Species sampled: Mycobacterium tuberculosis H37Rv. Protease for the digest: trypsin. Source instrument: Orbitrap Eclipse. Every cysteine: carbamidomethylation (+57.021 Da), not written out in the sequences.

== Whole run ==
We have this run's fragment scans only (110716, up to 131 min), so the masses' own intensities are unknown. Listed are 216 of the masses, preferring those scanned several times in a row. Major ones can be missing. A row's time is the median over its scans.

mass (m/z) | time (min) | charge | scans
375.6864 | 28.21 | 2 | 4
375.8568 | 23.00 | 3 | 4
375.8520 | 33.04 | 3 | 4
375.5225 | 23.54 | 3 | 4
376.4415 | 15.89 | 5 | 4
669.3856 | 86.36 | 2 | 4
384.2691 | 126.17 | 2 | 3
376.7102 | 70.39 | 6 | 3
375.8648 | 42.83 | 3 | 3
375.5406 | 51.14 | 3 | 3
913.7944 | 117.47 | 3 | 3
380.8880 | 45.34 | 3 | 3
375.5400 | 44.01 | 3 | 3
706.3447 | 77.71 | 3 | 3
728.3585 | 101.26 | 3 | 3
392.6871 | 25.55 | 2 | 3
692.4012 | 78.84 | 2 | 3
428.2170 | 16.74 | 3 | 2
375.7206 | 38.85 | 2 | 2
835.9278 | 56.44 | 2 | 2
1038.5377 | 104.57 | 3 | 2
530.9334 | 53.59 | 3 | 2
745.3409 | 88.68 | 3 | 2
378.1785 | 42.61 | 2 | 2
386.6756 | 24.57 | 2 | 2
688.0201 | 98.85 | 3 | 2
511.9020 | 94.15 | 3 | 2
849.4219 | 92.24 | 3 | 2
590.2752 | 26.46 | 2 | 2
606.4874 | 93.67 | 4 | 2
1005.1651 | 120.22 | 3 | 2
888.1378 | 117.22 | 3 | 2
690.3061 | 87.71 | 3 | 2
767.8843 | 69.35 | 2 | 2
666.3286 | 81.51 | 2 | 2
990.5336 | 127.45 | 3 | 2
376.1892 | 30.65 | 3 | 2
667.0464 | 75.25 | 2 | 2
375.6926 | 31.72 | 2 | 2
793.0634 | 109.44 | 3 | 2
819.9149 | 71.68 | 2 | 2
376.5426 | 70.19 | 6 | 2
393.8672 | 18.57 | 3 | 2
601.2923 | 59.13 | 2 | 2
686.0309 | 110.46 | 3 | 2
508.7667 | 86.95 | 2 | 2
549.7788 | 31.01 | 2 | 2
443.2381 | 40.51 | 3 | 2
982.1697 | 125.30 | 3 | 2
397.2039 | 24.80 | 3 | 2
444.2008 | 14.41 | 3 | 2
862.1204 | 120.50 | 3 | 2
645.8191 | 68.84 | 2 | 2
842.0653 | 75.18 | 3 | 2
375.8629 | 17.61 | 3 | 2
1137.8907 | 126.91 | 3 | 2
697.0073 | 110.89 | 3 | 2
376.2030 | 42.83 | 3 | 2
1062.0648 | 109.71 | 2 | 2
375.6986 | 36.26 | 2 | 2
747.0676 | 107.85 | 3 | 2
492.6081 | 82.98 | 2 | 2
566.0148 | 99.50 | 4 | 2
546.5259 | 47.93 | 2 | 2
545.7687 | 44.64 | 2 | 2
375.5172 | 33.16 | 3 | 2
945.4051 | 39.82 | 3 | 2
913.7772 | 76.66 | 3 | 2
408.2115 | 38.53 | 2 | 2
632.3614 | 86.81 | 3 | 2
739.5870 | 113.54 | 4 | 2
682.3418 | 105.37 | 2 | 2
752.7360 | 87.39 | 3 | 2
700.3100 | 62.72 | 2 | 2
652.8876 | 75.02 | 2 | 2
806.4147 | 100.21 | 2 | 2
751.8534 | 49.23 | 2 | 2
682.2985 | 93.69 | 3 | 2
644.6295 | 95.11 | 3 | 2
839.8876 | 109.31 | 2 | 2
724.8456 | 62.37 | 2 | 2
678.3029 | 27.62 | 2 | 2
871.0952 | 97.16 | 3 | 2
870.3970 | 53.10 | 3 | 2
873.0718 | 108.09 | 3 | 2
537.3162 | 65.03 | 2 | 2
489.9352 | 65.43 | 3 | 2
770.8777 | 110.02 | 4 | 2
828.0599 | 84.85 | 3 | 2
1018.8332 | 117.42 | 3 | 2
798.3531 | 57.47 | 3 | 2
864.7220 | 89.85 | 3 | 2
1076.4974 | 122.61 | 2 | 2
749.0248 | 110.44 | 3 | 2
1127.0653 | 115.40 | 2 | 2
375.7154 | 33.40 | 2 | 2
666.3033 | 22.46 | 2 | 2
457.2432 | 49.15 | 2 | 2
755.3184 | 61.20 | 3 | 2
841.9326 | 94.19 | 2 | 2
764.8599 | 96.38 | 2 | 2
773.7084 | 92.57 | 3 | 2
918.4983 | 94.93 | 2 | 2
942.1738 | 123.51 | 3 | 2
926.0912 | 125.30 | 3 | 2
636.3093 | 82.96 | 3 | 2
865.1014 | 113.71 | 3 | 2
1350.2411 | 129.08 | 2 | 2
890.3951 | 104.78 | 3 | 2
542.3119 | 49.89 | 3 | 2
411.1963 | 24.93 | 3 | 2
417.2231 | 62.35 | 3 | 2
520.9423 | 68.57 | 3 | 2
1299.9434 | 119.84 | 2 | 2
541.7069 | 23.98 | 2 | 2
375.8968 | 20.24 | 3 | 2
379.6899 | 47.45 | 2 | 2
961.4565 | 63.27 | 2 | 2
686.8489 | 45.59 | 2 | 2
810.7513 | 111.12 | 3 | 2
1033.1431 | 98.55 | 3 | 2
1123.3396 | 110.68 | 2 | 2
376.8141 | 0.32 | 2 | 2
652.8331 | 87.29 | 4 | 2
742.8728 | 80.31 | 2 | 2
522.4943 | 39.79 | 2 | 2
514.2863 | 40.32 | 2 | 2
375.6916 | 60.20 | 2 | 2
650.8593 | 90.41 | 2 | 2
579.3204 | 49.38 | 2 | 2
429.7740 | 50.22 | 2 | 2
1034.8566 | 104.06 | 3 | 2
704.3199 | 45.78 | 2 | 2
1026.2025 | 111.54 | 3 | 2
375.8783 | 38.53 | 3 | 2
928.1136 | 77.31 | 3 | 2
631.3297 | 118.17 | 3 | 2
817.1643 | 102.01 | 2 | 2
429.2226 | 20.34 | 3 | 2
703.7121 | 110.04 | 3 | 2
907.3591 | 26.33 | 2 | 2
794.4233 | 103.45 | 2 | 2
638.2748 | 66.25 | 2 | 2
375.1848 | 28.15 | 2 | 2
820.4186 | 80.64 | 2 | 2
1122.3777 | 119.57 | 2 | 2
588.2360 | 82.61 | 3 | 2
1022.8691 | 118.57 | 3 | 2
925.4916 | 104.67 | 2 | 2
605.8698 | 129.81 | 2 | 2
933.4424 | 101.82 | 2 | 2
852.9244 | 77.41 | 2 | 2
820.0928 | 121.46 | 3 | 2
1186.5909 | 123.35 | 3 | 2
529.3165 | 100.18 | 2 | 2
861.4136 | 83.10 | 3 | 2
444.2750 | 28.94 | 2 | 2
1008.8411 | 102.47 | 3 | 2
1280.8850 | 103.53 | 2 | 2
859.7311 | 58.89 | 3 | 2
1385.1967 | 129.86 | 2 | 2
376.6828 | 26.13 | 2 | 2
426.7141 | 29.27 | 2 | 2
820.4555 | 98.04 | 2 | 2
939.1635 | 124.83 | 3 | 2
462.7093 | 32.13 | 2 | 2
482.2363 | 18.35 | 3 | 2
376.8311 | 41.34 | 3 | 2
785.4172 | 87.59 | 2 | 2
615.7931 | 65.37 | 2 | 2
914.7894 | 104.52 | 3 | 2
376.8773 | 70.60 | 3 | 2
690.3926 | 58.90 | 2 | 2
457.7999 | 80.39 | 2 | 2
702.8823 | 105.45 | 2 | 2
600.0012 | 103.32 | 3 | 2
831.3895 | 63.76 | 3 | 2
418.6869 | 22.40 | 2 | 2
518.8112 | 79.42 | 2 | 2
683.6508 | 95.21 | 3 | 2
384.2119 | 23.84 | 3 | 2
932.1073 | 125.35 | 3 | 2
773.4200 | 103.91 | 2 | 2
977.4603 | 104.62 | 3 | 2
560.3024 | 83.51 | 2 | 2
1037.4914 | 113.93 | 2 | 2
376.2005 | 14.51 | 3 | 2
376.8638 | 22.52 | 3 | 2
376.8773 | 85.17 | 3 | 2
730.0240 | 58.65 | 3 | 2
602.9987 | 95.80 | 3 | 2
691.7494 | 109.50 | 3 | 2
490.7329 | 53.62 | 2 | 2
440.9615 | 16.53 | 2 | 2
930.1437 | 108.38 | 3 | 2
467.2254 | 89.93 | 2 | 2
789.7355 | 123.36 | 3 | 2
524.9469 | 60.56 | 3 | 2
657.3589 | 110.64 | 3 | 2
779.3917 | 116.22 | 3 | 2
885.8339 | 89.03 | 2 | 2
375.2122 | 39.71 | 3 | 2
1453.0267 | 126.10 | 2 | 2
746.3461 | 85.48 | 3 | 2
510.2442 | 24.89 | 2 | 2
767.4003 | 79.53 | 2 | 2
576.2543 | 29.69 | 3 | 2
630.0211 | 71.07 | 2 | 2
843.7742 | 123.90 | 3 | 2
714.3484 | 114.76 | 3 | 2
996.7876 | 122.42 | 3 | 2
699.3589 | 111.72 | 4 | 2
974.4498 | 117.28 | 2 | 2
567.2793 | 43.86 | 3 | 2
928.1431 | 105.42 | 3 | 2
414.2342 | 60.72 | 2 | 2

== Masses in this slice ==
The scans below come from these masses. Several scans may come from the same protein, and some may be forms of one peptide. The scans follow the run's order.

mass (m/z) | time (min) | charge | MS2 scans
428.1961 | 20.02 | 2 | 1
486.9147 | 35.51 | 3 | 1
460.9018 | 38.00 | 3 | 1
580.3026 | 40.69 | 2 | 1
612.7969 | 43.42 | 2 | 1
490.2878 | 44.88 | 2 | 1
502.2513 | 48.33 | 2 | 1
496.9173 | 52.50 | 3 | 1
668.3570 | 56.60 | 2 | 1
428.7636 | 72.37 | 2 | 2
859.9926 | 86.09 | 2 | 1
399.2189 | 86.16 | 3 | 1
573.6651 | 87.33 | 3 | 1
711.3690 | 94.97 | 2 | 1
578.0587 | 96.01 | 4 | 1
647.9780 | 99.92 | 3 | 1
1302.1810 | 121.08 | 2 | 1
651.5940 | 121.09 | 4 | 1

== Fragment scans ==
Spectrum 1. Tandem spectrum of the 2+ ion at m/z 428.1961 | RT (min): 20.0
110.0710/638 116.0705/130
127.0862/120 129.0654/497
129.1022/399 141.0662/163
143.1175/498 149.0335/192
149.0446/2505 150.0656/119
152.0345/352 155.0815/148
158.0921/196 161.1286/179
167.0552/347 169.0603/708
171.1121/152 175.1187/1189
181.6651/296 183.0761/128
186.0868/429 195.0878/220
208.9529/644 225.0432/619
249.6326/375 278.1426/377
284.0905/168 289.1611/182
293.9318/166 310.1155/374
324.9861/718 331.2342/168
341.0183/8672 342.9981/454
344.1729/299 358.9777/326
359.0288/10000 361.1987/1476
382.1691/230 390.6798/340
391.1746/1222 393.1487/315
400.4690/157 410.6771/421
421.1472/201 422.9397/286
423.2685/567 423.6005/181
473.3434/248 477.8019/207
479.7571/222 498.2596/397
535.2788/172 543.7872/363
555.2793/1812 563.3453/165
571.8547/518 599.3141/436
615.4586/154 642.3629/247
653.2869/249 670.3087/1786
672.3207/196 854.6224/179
Assigned peaks:
| m/z | ion |
|---|---|
| 175.1187 | y1 |
| 361.1987 | y2 |
| 498.2596 | y3 |
| 555.2793 | y4 |
| 278.1426 | y4^2 |
| 670.3087 | y5 |
| 186.0868 | b2 |
| 344.1729 | y2-NH3 |
| 653.2869 | y5-NH3 |
| 390.6798 | y6-H2O^2 |
| 391.1746 | y6-NH3^2 |
| 169.0603 | b2-NH3 |
| 284.0905 | b3-NH3 |
| 158.0921 | a2 |
| 310.1155 | DGH internal |
| 110.0710 | Imm-H |
Putative peptide: GQDGHWR, 99%
Source protein: Probable transcriptional regulatory protein (Rv2989, O53238)

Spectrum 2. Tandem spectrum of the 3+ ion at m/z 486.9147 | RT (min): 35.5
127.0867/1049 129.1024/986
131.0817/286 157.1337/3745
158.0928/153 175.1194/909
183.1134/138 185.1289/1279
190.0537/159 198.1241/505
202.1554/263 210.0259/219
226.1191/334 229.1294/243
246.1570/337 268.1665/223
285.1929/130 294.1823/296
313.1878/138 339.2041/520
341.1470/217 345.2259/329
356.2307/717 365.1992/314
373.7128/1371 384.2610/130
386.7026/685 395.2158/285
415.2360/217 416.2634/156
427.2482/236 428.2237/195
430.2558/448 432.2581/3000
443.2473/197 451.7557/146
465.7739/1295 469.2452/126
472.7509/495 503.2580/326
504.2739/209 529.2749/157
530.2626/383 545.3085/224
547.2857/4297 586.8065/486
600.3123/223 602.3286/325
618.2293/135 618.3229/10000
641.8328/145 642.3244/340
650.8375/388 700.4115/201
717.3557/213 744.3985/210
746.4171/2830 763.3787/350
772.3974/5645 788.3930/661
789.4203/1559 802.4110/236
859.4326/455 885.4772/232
Assigned peaks:
| m/z | ion |
|---|---|
| 175.1194 | y1 |
| 416.2634 | y3 |
| 415.2360 | y6^2 |
| 472.7509 | y7^2 |
| 530.2626 | y8^2 |
| 586.8065 | y9^2 |
| 650.8375 | y10^2 |
| 158.0928 | y1-NH3 |
| 641.8328 | y10-H2O^2 |
| 642.3244 | y10-NH3^2 |
| 131.0817 | a2 |
Putative peptide: SAQIDDREQQLR, 90%
Source protein: ATP-dependent zinc metalloprotease FtsH (ftsH, P9WQN3)

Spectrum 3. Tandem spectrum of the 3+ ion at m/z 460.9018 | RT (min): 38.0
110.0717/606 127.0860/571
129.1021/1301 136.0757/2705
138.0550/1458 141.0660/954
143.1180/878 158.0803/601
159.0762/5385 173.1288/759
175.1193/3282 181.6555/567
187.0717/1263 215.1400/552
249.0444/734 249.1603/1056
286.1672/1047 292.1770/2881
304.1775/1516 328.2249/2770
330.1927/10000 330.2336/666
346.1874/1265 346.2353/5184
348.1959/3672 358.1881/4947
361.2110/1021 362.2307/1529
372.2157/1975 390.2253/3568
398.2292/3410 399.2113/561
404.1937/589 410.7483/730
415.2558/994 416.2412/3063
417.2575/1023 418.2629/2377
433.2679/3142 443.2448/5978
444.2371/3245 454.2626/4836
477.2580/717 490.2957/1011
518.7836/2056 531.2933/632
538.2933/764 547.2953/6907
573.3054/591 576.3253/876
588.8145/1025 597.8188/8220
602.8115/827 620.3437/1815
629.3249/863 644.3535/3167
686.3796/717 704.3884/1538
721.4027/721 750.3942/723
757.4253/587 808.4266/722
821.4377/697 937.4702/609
Assigned peaks:
| m/z | ion |
|---|---|
| 175.1193 | y1 |
| 361.2110 | y5^2 |
| 410.7483 | y6^2 |
| 454.2626 | y7^2 |
| 518.7836 | y8^2 |
| 547.2953 | y9^2 |
| 597.8188 | y10^2 |
| 187.0717 | b2 |
| 477.2580 | y3-NH3 |
| 576.3253 | y4-NH3 |
| 704.3884 | y5-NH3 |
| 538.2933 | y9-H2O^2 |
| 588.8145 | y10-H2O^2 |
| 159.0762 | a2 |
| 136.0757 | Imm-Y |
Putative peptide: DATGESVQVYRR, 99%
Source protein: Probable transcriptional regulatory protein (Rv2989, O53238)

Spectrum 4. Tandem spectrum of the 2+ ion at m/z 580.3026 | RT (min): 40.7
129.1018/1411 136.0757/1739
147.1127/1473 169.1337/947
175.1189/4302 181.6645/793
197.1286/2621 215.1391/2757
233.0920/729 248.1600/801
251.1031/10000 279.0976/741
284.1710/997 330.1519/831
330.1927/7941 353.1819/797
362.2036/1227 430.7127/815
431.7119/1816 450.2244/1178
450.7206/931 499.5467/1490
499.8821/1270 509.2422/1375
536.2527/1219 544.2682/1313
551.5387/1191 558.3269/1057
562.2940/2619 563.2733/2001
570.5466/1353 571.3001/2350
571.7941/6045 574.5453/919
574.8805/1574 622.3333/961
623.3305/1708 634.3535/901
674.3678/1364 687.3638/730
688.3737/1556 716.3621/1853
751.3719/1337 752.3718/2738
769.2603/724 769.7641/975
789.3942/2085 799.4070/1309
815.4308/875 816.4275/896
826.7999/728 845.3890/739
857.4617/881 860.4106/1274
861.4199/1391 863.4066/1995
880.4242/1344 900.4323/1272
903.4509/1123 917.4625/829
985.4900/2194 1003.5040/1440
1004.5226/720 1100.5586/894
Assigned peaks:
| m/z | ion |
|---|---|
| 175.1189 | y1 |
| 1003.5040 | y9 |
| 985.4900 | b9 |
| 544.2682 | y5-NH3 |
| 571.3001 | precursor-H2O^2 |
| 571.7941 | precursor-NH3^2 |
Putative peptide: RGWAQSVAER, 60%
Source protein: Probable transcriptional regulatory protein (Rv2989, O53238), if the peptide is right

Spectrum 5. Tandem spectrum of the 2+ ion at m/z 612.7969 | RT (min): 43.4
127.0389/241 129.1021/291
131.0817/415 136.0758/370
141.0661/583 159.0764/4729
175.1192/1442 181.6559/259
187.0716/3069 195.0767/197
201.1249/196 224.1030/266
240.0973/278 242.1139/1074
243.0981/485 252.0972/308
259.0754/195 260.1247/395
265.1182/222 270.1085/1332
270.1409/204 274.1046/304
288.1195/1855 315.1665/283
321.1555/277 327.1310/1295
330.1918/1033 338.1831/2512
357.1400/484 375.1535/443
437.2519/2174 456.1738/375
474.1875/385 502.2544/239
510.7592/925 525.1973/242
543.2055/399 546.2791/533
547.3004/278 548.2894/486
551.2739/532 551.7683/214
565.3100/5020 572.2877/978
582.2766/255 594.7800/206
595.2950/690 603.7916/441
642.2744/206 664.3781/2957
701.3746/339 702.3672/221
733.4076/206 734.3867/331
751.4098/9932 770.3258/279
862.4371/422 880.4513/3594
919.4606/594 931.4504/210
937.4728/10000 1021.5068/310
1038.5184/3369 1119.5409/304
Assigned peaks:
| m/z | ion |
|---|---|
| 175.1192 | y1 |
| 338.1831 | y2 |
| 437.2519 | y3 |
| 565.3100 | y4 |
| 664.3781 | y5 |
| 751.4098 | y6 |
| 880.4513 | y7 |
| 937.4728 | y8 |
| 1038.5184 | y9 |
| 187.0716 | b2 |
| 288.1195 | b3 |
| 474.1875 | b5 |
| 321.1555 | y2-NH3 |
| 547.3004 | y4-H2O |
| 734.3867 | y6-NH3 |
| 862.4371 | y7-H2O |
| 919.4606 | y8-H2O |
| 510.7592 | y9-H2O^2 |
| 546.2791 | y10-H2O^2 |
| 270.1085 | b3-H2O |
| 327.1310 | b4-H2O |
| 456.1738 | b5-H2O |
| 543.2055 | b6-H2O |
| 642.2744 | b7-H2O |
| 770.3258 | b8-H2O |
| 159.0764 | a2 |
| 260.1247 | a3 |
| 603.7916 | precursor-H2O^2 |
| 274.1046 | GES internal |
| 315.1665 | SVQ internal |
| 375.1535 | TGES internal |
| 136.0758 | Imm-Y |
Putative peptide: DATGESVQVYR, 99%
Source protein: Probable transcriptional regulatory protein (Rv2989, O53238)

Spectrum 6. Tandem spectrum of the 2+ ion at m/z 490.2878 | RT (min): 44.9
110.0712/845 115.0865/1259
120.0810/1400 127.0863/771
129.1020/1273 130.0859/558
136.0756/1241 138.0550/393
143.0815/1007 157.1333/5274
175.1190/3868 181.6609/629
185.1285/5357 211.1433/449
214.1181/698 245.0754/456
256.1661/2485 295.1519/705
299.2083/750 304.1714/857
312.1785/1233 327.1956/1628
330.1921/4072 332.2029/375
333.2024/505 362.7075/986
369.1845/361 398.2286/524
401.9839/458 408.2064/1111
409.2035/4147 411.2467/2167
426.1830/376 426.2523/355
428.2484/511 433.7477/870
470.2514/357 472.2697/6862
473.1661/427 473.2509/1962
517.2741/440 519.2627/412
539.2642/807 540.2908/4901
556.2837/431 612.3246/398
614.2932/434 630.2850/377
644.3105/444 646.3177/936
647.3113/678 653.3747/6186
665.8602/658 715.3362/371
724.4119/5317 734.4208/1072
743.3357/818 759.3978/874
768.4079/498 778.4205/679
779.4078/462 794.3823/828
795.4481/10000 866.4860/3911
Assigned peaks:
| m/z | ion |
|---|---|
| 175.1190 | y1 |
| 312.1785 | y2 |
| 411.2467 | y3 |
| 540.2908 | y4 |
| 653.3747 | y5 |
| 724.4119 | y6 |
| 362.7075 | y6^2 |
| 795.4481 | y7 |
| 398.2286 | y7^2 |
| 866.4860 | y8 |
| 433.7477 | y8^2 |
| 185.1285 | b2 |
| 256.1661 | b3 |
| 295.1519 | y2-NH3 |
| 778.4205 | y7-NH3 |
| 157.1333 | a2 |
| 115.0865 | AA-CO internal |
| 143.0815 | AA internal |
| 214.1181 | AAA internal |
| 110.0712 | Imm-H |
Putative peptide: LAAALEVHR, 99%
Source protein: Probable transcriptional regulatory protein (Rv2989, O53238)

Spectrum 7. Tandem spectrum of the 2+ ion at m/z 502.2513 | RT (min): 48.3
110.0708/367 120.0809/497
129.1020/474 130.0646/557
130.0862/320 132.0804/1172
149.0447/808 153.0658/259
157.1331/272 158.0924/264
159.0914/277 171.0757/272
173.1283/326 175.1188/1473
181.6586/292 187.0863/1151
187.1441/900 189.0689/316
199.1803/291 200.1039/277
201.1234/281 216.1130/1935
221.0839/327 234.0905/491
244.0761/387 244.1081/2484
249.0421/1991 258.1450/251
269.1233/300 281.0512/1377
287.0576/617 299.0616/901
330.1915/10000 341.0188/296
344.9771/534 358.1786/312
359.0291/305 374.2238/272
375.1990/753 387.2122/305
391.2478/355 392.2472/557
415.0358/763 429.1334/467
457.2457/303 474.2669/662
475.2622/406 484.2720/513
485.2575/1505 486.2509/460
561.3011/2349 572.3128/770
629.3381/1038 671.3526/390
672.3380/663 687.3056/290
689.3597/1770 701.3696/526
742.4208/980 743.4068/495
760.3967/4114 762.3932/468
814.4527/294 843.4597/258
Assigned peaks:
| m/z | ion |
|---|---|
| 175.1188 | y1 |
| 375.1990 | y3 |
| 474.2669 | y4 |
| 561.3011 | y5 |
| 689.3597 | y6 |
| 760.3967 | y7 |
| 244.1081 | b2 |
| 158.0924 | y1-NH3 |
| 457.2457 | y4-NH3 |
| 671.3526 | y6-H2O |
| 672.3380 | y6-NH3 |
| 216.1130 | a2 |
| 258.1450 | SVA internal |
| 159.0914 | Imm-W |
Putative peptide: GWAQSVAER, 99%
Source protein: Probable transcriptional regulatory protein (Rv2989, O53238)

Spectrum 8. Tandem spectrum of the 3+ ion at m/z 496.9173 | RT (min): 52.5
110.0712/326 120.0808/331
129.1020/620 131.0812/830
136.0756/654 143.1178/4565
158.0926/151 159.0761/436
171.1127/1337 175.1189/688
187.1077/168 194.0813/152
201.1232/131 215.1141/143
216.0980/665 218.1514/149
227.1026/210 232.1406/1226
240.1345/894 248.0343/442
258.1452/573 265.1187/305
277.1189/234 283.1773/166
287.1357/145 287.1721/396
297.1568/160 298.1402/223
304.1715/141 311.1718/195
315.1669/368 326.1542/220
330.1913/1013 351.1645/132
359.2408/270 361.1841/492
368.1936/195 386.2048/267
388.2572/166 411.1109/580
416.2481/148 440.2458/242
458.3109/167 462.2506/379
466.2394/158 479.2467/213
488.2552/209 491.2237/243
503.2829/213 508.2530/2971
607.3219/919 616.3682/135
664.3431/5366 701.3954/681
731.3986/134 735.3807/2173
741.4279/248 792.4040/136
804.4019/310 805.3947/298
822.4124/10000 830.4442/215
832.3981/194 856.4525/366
Assigned peaks:
| m/z | ion |
|---|---|
| 218.1514 | y2 |
| 388.2572 | y4 |
| 503.2829 | y5 |
| 616.3682 | y6 |
| 731.3986 | y7 |
| 283.1773 | b3 |
| 129.1020 | y1-H2O |
| 201.1232 | y2-NH3 |
Putative peptide: GKPM[Oxidation]AADADLDGLAK, 90%
Source protein: ATP-dependent zinc metalloprotease FtsH (ftsH, P9WQN3)
Probably mixed in: AVSAGVFEGR [z=2] - b2 171.1127, y1 175.1189, y2 232.1406, b3 258.1452, y3 361.1841, b5 386.2048, y4 508.2530, y5 607.3219, y6 664.3431, y7 735.3807, y8 822.4124

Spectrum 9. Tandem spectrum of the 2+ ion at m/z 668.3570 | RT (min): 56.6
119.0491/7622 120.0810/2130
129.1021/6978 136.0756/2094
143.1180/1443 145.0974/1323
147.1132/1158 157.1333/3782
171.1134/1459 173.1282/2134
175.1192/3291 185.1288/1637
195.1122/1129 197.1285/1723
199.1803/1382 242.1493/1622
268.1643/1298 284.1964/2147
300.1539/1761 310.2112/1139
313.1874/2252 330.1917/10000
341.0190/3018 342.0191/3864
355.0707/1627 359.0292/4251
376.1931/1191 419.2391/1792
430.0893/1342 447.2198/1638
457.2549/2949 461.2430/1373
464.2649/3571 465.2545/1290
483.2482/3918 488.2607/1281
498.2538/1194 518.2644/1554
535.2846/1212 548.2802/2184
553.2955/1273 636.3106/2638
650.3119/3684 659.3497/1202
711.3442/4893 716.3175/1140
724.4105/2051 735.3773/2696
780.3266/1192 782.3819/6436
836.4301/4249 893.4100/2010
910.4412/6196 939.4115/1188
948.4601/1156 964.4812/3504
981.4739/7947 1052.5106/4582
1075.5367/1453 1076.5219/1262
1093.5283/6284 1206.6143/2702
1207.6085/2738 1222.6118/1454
Assigned peaks:
| m/z | ion |
|---|---|
| 175.1192 | y1 |
| 461.2430 | y4 |
| 548.2802 | y5 |
| 711.3442 | y6 |
| 782.3819 | y7 |
| 910.4412 | y8 |
| 981.4739 | y9 |
| 1052.5106 | y10 |
| 1222.6118 | y12 |
| 171.1134 | b2 |
| 284.1964 | b3 |
| 893.4100 | y8-NH3 |
| 143.1180 | a2 |
| 659.3497 | precursor-H2O^2 |
| 242.1493 | GLA internal |
| 313.1874 | GLAA internal |
| 136.0756 | Imm-Y |
Putative peptide: IGLAAQAYSSAQR, 99%
Source protein: Probable acyl-CoA dehydrogenase FadE13 (fadE13, O86319)
Probably mixed in: KLEQTVGDAFAR [z=2] - y4 464.2649, y6 636.3106, y7 735.3773, y8 836.4301, y9 964.4812, y10 1093.5283, y11 1206.6143

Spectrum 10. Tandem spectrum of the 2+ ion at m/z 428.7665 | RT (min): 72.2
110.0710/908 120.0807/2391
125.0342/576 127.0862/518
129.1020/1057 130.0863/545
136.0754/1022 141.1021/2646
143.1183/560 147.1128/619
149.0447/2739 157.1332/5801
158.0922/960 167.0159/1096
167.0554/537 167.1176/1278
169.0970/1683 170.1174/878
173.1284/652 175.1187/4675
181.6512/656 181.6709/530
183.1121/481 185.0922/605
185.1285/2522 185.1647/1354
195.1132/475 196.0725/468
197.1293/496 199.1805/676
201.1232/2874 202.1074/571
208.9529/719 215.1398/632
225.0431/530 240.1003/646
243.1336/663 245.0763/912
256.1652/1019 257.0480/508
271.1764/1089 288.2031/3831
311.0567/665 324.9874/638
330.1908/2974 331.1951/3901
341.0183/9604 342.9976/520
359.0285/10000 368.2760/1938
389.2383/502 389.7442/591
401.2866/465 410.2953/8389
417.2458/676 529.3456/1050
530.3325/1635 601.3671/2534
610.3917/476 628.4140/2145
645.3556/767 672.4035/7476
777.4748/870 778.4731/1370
Assigned peaks:
| m/z | ion |
|---|---|
| 175.1187 | y1 |
| 288.2031 | y2 |
| 417.2458 | y3 |
| 530.3325 | y4 |
| 601.3671 | y5 |
| 672.4035 | y6 |
| 185.1285 | b2 |
| 256.1652 | b3 |
| 158.0922 | y1-NH3 |
| 271.1764 | y2-NH3 |
| 167.1176 | b2-H2O |
| 157.1332 | a2 |
Putative peptide: ALAALELR, 95%
Source protein: Possible conserved transmembrane protein (Rv0779c, P71833)

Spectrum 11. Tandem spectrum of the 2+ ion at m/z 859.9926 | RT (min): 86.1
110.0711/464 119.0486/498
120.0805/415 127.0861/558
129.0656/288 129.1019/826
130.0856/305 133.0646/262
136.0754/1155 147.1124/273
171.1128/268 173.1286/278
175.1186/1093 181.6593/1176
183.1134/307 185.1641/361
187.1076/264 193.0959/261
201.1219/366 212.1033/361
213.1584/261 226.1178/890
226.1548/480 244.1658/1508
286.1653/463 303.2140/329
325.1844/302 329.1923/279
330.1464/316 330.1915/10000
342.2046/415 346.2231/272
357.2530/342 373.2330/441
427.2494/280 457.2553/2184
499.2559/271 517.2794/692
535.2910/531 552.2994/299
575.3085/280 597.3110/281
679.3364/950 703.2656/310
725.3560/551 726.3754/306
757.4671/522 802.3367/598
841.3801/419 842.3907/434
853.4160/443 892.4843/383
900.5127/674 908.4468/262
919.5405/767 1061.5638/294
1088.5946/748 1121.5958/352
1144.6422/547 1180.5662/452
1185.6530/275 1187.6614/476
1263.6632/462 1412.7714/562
Assigned peaks:
| m/z | ion |
|---|---|
| 147.1124 | y1 |
| 244.1658 | y2 |
| 357.2530 | y3 |
| 1185.6530 | y12 |
| 213.1584 | b2 |
| 892.4843 | b9 |
| 1121.5958 | b11 |
| 1263.6632 | b13 |
| 129.1019 | y1-H2O |
| 130.0856 | y1-NH3 |
| 226.1548 | y2-H2O |
| 552.2994 | b11-H2O^2 |
| 185.1641 | a2 |
| 110.0711 | Imm-H |
Putative peptide: VLLAHTDAATQAAVLPK, 90%
Source protein: Probable transcriptional regulatory protein (Rv2989, O53238)

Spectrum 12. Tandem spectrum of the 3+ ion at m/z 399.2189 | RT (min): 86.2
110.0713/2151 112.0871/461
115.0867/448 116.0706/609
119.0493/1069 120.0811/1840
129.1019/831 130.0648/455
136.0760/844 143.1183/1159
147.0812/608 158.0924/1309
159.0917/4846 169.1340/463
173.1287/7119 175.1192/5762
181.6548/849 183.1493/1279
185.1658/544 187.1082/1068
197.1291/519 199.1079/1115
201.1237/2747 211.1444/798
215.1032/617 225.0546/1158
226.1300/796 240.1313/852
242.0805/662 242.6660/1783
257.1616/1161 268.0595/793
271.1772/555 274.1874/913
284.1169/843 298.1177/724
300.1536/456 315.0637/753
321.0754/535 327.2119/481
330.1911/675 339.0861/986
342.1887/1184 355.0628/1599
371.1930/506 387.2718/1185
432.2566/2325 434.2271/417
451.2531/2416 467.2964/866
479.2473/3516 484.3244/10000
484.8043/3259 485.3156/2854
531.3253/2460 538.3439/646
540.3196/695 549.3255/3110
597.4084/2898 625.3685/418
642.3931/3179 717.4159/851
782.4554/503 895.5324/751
Assigned peaks:
| m/z | ion |
|---|---|
| 175.1192 | y1 |
| 274.1874 | y2 |
| 432.2566 | y4 |
| 531.3253 | y5 |
| 342.1887 | b3 |
| 479.2473 | b4 |
| 158.0924 | y1-NH3 |
| 257.1616 | y2-NH3 |
| 327.2119 | y3-H2O |
| 451.2531 | a4 |
| 110.0713 | Imm-H |
| 112.0871 | Imm-R-NH3 |
| 159.0917 | Imm-W |
Putative peptide: RGQHWVSAVR, 99%
Source protein: ESX-5 secretion-associated protein EspG5 (espG5, O53943)

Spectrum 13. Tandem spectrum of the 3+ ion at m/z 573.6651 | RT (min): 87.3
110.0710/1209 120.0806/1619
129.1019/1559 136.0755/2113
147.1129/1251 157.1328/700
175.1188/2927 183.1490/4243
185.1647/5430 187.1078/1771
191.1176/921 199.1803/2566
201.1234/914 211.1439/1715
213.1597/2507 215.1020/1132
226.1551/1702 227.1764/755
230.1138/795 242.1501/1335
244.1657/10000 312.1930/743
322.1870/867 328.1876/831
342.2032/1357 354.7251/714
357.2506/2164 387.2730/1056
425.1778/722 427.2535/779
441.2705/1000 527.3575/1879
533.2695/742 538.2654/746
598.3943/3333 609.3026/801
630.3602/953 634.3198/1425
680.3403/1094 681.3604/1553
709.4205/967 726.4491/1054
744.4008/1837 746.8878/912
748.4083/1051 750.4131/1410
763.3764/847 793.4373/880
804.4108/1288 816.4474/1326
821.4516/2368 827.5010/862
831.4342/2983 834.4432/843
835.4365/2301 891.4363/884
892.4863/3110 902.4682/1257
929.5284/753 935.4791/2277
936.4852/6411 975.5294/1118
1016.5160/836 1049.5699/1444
Same neutral mass as scan 11, in a different charge state. Shared peaks include scan 11's b2, b9, y1, y2 and y3.
Assigned peaks:
| m/z | ion |
|---|---|
| 147.1129 | y1 |
| 244.1657 | y2 |
| 357.2506 | y3 |
| 527.3575 | y5 |
| 598.3943 | y6 |
| 726.4491 | y7 |
| 827.5010 | y8 |
| 213.1597 | b2 |
| 750.4131 | b7 |
| 821.4516 | b8 |
| 892.4863 | b9 |
| 129.1019 | y1-H2O |
| 226.1551 | y2-H2O |
| 709.4205 | y7-NH3 |
| 975.5294 | b10-H2O |
| 185.1647 | a2 |
| 242.1501 | AAV internal |
| 322.1870 | LAH internal |
| 425.1778 | AHTD internal |
| 110.0710 | Imm-H |
Putative peptide: VLLAHTDAATQAAVLPK, 99%
Source protein: Probable transcriptional regulatory protein (Rv2989, O53238)

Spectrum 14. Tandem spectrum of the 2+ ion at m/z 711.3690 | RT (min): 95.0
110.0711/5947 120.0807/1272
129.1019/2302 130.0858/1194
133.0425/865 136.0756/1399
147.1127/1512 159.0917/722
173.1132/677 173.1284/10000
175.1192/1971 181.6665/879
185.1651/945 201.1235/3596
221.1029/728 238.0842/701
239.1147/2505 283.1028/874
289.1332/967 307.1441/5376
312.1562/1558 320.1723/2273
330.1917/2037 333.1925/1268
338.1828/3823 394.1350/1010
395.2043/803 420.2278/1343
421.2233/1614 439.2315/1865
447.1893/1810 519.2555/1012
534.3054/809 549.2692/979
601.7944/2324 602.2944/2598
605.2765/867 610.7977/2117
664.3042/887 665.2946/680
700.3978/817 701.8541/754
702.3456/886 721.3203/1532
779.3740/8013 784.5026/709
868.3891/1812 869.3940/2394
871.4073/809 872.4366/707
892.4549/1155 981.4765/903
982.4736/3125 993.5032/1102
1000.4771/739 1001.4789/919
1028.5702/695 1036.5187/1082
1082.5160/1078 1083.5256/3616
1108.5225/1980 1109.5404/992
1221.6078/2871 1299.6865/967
Assigned peaks:
| m/z | ion |
|---|---|
| 147.1127 | y1 |
| 333.1925 | y2 |
| 519.2555 | y4 |
| 779.3740 | y6 |
| 892.4549 | y7 |
| 993.5032 | y8 |
| 1108.5225 | y9 |
| 1221.6078 | y10 |
| 201.1235 | b2 |
| 129.1019 | y1-H2O |
| 130.0858 | y1-NH3 |
| 664.3042 | y5-H2O |
| 665.2946 | y5-NH3 |
| 173.1284 | a2 |
| 447.1893 | PYGE internal |
| 136.0756 | Imm-Y |
| 159.0917 | Imm-W |
Putative peptide: TVLDTLPYGEWK, 99%
Source protein: ESX-5 secretion-associated protein EspG5 (espG5, O53943)
Probably mixed in: SLHTLFGDELCK [z=2] - y2 307.1441, b3 338.1828, y3 420.2278, b4 439.2315, y4 549.2692, y6 721.3203, y7 868.3891, y8 981.4765, b9 1000.4771, y9 1082.5160

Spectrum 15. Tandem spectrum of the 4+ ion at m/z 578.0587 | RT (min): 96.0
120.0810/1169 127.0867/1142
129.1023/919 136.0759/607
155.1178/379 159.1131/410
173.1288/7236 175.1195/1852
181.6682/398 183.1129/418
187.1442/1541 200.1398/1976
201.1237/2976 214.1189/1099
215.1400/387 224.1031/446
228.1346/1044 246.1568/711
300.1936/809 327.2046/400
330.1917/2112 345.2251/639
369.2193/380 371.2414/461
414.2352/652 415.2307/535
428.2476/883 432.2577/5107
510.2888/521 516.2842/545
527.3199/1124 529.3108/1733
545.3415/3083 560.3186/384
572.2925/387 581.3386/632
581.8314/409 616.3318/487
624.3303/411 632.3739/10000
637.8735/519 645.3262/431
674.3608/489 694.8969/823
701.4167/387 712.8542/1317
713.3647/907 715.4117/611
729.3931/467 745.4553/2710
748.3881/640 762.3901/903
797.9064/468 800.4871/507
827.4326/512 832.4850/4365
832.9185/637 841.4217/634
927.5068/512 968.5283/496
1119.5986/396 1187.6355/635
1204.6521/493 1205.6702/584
Assigned peaks:
| m/z | ion |
|---|---|
| 175.1195 | y1 |
| 371.2414 | y3 |
| 529.3108 | y5 |
| 715.4117 | y7 |
| 712.8542 | b13^2 |
| 762.3901 | b14^2 |
| 797.9064 | b15^2 |
| 841.4217 | b16^2 |
| 832.9185 | b16-NH3^2 |
Putative peptide: RGWAQSVAEREPGVASVSAPVR, 90%
Source protein: Probable transcriptional regulatory protein (Rv2989, O53238)

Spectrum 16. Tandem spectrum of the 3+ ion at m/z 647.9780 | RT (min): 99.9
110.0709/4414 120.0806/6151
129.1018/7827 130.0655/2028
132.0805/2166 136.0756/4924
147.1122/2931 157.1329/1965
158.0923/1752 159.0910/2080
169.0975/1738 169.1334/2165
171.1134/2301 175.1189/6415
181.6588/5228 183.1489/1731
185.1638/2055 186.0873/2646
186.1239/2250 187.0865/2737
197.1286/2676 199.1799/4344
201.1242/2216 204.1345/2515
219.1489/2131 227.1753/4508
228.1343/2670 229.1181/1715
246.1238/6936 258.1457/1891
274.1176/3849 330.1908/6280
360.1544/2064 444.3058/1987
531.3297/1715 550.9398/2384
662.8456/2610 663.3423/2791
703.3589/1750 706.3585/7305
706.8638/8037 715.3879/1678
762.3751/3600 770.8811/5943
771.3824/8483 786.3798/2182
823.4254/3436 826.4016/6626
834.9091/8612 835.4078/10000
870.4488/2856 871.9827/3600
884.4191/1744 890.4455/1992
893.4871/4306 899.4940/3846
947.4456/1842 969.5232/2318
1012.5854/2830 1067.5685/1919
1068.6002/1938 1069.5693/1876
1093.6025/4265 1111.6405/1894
Assigned peaks:
| m/z | ion |
|---|---|
| 175.1189 | y1 |
| 444.3058 | y3 |
| 662.8456 | y12^2 |
| 706.3585 | y13^2 |
| 770.8811 | y14^2 |
| 834.9091 | y15^2 |
| 274.1176 | b2 |
| 884.4191 | b16^2 |
| 158.0923 | y1-NH3 |
| 890.4455 | y8-NH3 |
| 762.3751 | y14-NH3^2 |
| 826.4016 | y15-NH3^2 |
| 246.1238 | a2 |
| 120.0806 | Imm-F |
| 159.0910 | Imm-W |
| 663.3423 | y12^2 13C |
| 706.8638 | y13^2 13C |
| 771.3824 | y14^2 13C |
| 835.4078 | y15^2 13C |
Putative peptide: SWQESGFNVFSGGDLRR, 90%
Source protein: ESX-5 secretion-associated protein EspG5 (espG5, O53943)

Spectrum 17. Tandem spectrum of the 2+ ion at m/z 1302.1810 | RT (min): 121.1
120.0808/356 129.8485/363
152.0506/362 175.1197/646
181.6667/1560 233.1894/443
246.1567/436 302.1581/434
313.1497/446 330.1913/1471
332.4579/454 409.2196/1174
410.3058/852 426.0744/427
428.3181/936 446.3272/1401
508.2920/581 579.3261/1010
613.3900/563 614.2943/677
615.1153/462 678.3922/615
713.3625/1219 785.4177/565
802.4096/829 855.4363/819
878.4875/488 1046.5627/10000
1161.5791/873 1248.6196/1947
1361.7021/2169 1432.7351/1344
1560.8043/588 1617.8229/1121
Assigned peaks:
| m/z | ion |
|---|---|
| 175.1197 | y1 |
| 246.1567 | y2 |
| 409.2196 | y3 |
| 508.2920 | y4 |
| 579.3261 | y5 |
| 678.3922 | y6 |
| 878.4875 | y8 |
| 1046.5627 | y10 |
| 1161.5791 | y11 |
| 1248.6196 | y12 |
| 1361.7021 | y13 |
| 1432.7351 | y14 |
| 1560.8043 | y15 |
| 1617.8229 | y16 |
| 302.1581 | b3 |
| 802.4096 | b9 |
| 614.2943 | b7-H2O |
| 713.3625 | b8-H2O |
| 855.4363 | b10-H2O |
Putative peptide: MGISAATVAALGQALSDPAAEVAVYAR, 99%
Source protein: ESX-5 secretion-associated protein EspG5 (espG5, O53943)

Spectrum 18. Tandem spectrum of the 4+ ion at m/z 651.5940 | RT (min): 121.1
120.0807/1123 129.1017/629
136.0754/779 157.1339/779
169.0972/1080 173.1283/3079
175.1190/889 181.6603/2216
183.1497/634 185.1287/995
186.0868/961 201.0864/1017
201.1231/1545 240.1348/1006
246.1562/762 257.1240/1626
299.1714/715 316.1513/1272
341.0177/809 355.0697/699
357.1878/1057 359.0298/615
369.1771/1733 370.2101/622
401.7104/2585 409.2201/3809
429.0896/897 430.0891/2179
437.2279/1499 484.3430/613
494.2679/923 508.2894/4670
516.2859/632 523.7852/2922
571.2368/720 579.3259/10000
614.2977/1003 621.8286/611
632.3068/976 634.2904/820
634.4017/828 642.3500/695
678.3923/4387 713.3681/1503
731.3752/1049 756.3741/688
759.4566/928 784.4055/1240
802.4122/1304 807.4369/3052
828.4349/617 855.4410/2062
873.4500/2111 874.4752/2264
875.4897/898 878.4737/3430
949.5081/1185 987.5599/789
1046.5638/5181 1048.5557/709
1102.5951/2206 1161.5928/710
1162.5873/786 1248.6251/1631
Same neutral mass as scan 17, in a different charge state and at about the same time. Recurring here: that scan's y3, y4, y5, y6, y8, y10, y11 and y12.
Assigned peaks:
| m/z | ion |
|---|---|
| 175.1190 | y1 |
| 246.1562 | y2 |
| 409.2201 | y3 |
| 508.2894 | y4 |
| 579.3259 | y5 |
| 678.3923 | y6 |
| 807.4369 | y7 |
| 878.4737 | y8 |
| 949.5081 | y9 |
| 1046.5638 | y10 |
| 523.7852 | y10^2 |
| 1161.5928 | y11 |
| 1248.6251 | y12 |
| 632.3068 | b7 |
| 731.3752 | b8 |
| 802.4122 | b9 |
| 873.4500 | b10 |
| 614.2977 | b7-H2O |
| 713.3681 | b8-H2O |
| 784.4055 | b9-H2O |
| 855.4410 | b10-H2O |
| 157.1339 | AL-CO internal |
| 169.0972 | PA internal |
| 173.1283 | IS-CO internal |
| 185.1287 | AL internal |
| 186.0868 | GQ internal |
| 201.0864 | AE internal |
| 201.1231 | IS internal |
| 240.1348 | PAA internal |
| 257.1240 | GQA internal |
| 299.1714 | LGQ internal |
| 316.1513 | LSD internal |
| 369.1771 | PAAE internal |
| 370.2101 | ALGQ internal |
| 136.0754 | Imm-Y |
| 1162.5873 | y11 13C |
Putative peptide: MGISAATVAALGQALSDPAAEVAVYAR, 99%
Source protein: ESX-5 secretion-associated protein EspG5 (espG5, O53943)

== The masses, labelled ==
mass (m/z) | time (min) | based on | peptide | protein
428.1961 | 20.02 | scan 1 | GQDGHWR | Probable transcriptional regulatory protein (O53238)
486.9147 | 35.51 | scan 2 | SAQIDDREQQLR | ftsH
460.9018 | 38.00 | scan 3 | DATGESVQVYRR | Probable transcriptional regulatory protein (O53238)
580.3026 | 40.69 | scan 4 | RGWAQSVAER (uncertain) | Probable transcriptional regulatory protein (O53238), if the peptide is right
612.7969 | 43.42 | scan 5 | DATGESVQVYR | Probable transcriptional regulatory protein (O53238)
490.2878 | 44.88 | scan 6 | LAAALEVHR | Probable transcriptional regulatory protein (O53238)
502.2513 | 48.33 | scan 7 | GWAQSVAER | Probable transcriptional regulatory protein (O53238)
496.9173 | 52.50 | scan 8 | GKPM[Oxidation]AADADLDGLAK | ftsH
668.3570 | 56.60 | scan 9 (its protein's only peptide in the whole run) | IGLAAQAYSSAQR | fadE13 (rests on one peptide)
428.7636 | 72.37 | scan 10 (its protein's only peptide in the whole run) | ALAALELR | Possible conserved transmembrane protein (P71833) (rests on one peptide)
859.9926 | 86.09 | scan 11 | VLLAHTDAATQAAVLPK | Probable transcriptional regulatory protein (O53238)
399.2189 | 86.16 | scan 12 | RGQHWVSAVR | espG5
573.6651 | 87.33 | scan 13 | VLLAHTDAATQAAVLPK | Probable transcriptional regulatory protein (O53238)
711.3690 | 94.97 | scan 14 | TVLDTLPYGEWK | espG5
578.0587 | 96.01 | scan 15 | RGWAQSVAEREPGVASVSAPVR | Probable transcriptional regulatory protein (O53238)
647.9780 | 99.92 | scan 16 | SWQESGFNVFSGGDLRR | espG5
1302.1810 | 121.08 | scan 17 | MGISAATVAALGQALSDPAAEVAVYAR | espG5
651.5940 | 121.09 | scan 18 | MGISAATVAALGQALSDPAAEVAVYAR | espG5

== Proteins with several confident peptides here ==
- Scans 1, 3, 5, 6, 7, 11, 13 and 15: 7 peptides of Probable transcriptional regulatory protein (Rv2989, O53238). These scans cover residues 44-52, 57-63, 92-103, 140-156 and 170-191 of its 233 residues. Scan 4 may belong here too.
- Scans 2 and 8: 2 peptides of ATP-dependent zinc metalloprotease FtsH (ftsH, P9WQN3). These scans cover residues 52-63 and 348-362 of its 760 residues.
- Scans 12, 14, 16, 17 and 18: 4 peptides of ESX-5 secretion-associated protein EspG5 (espG5, O53943). These scans cover residues 123-132, 185-228 and 284-295 of its 300 residues.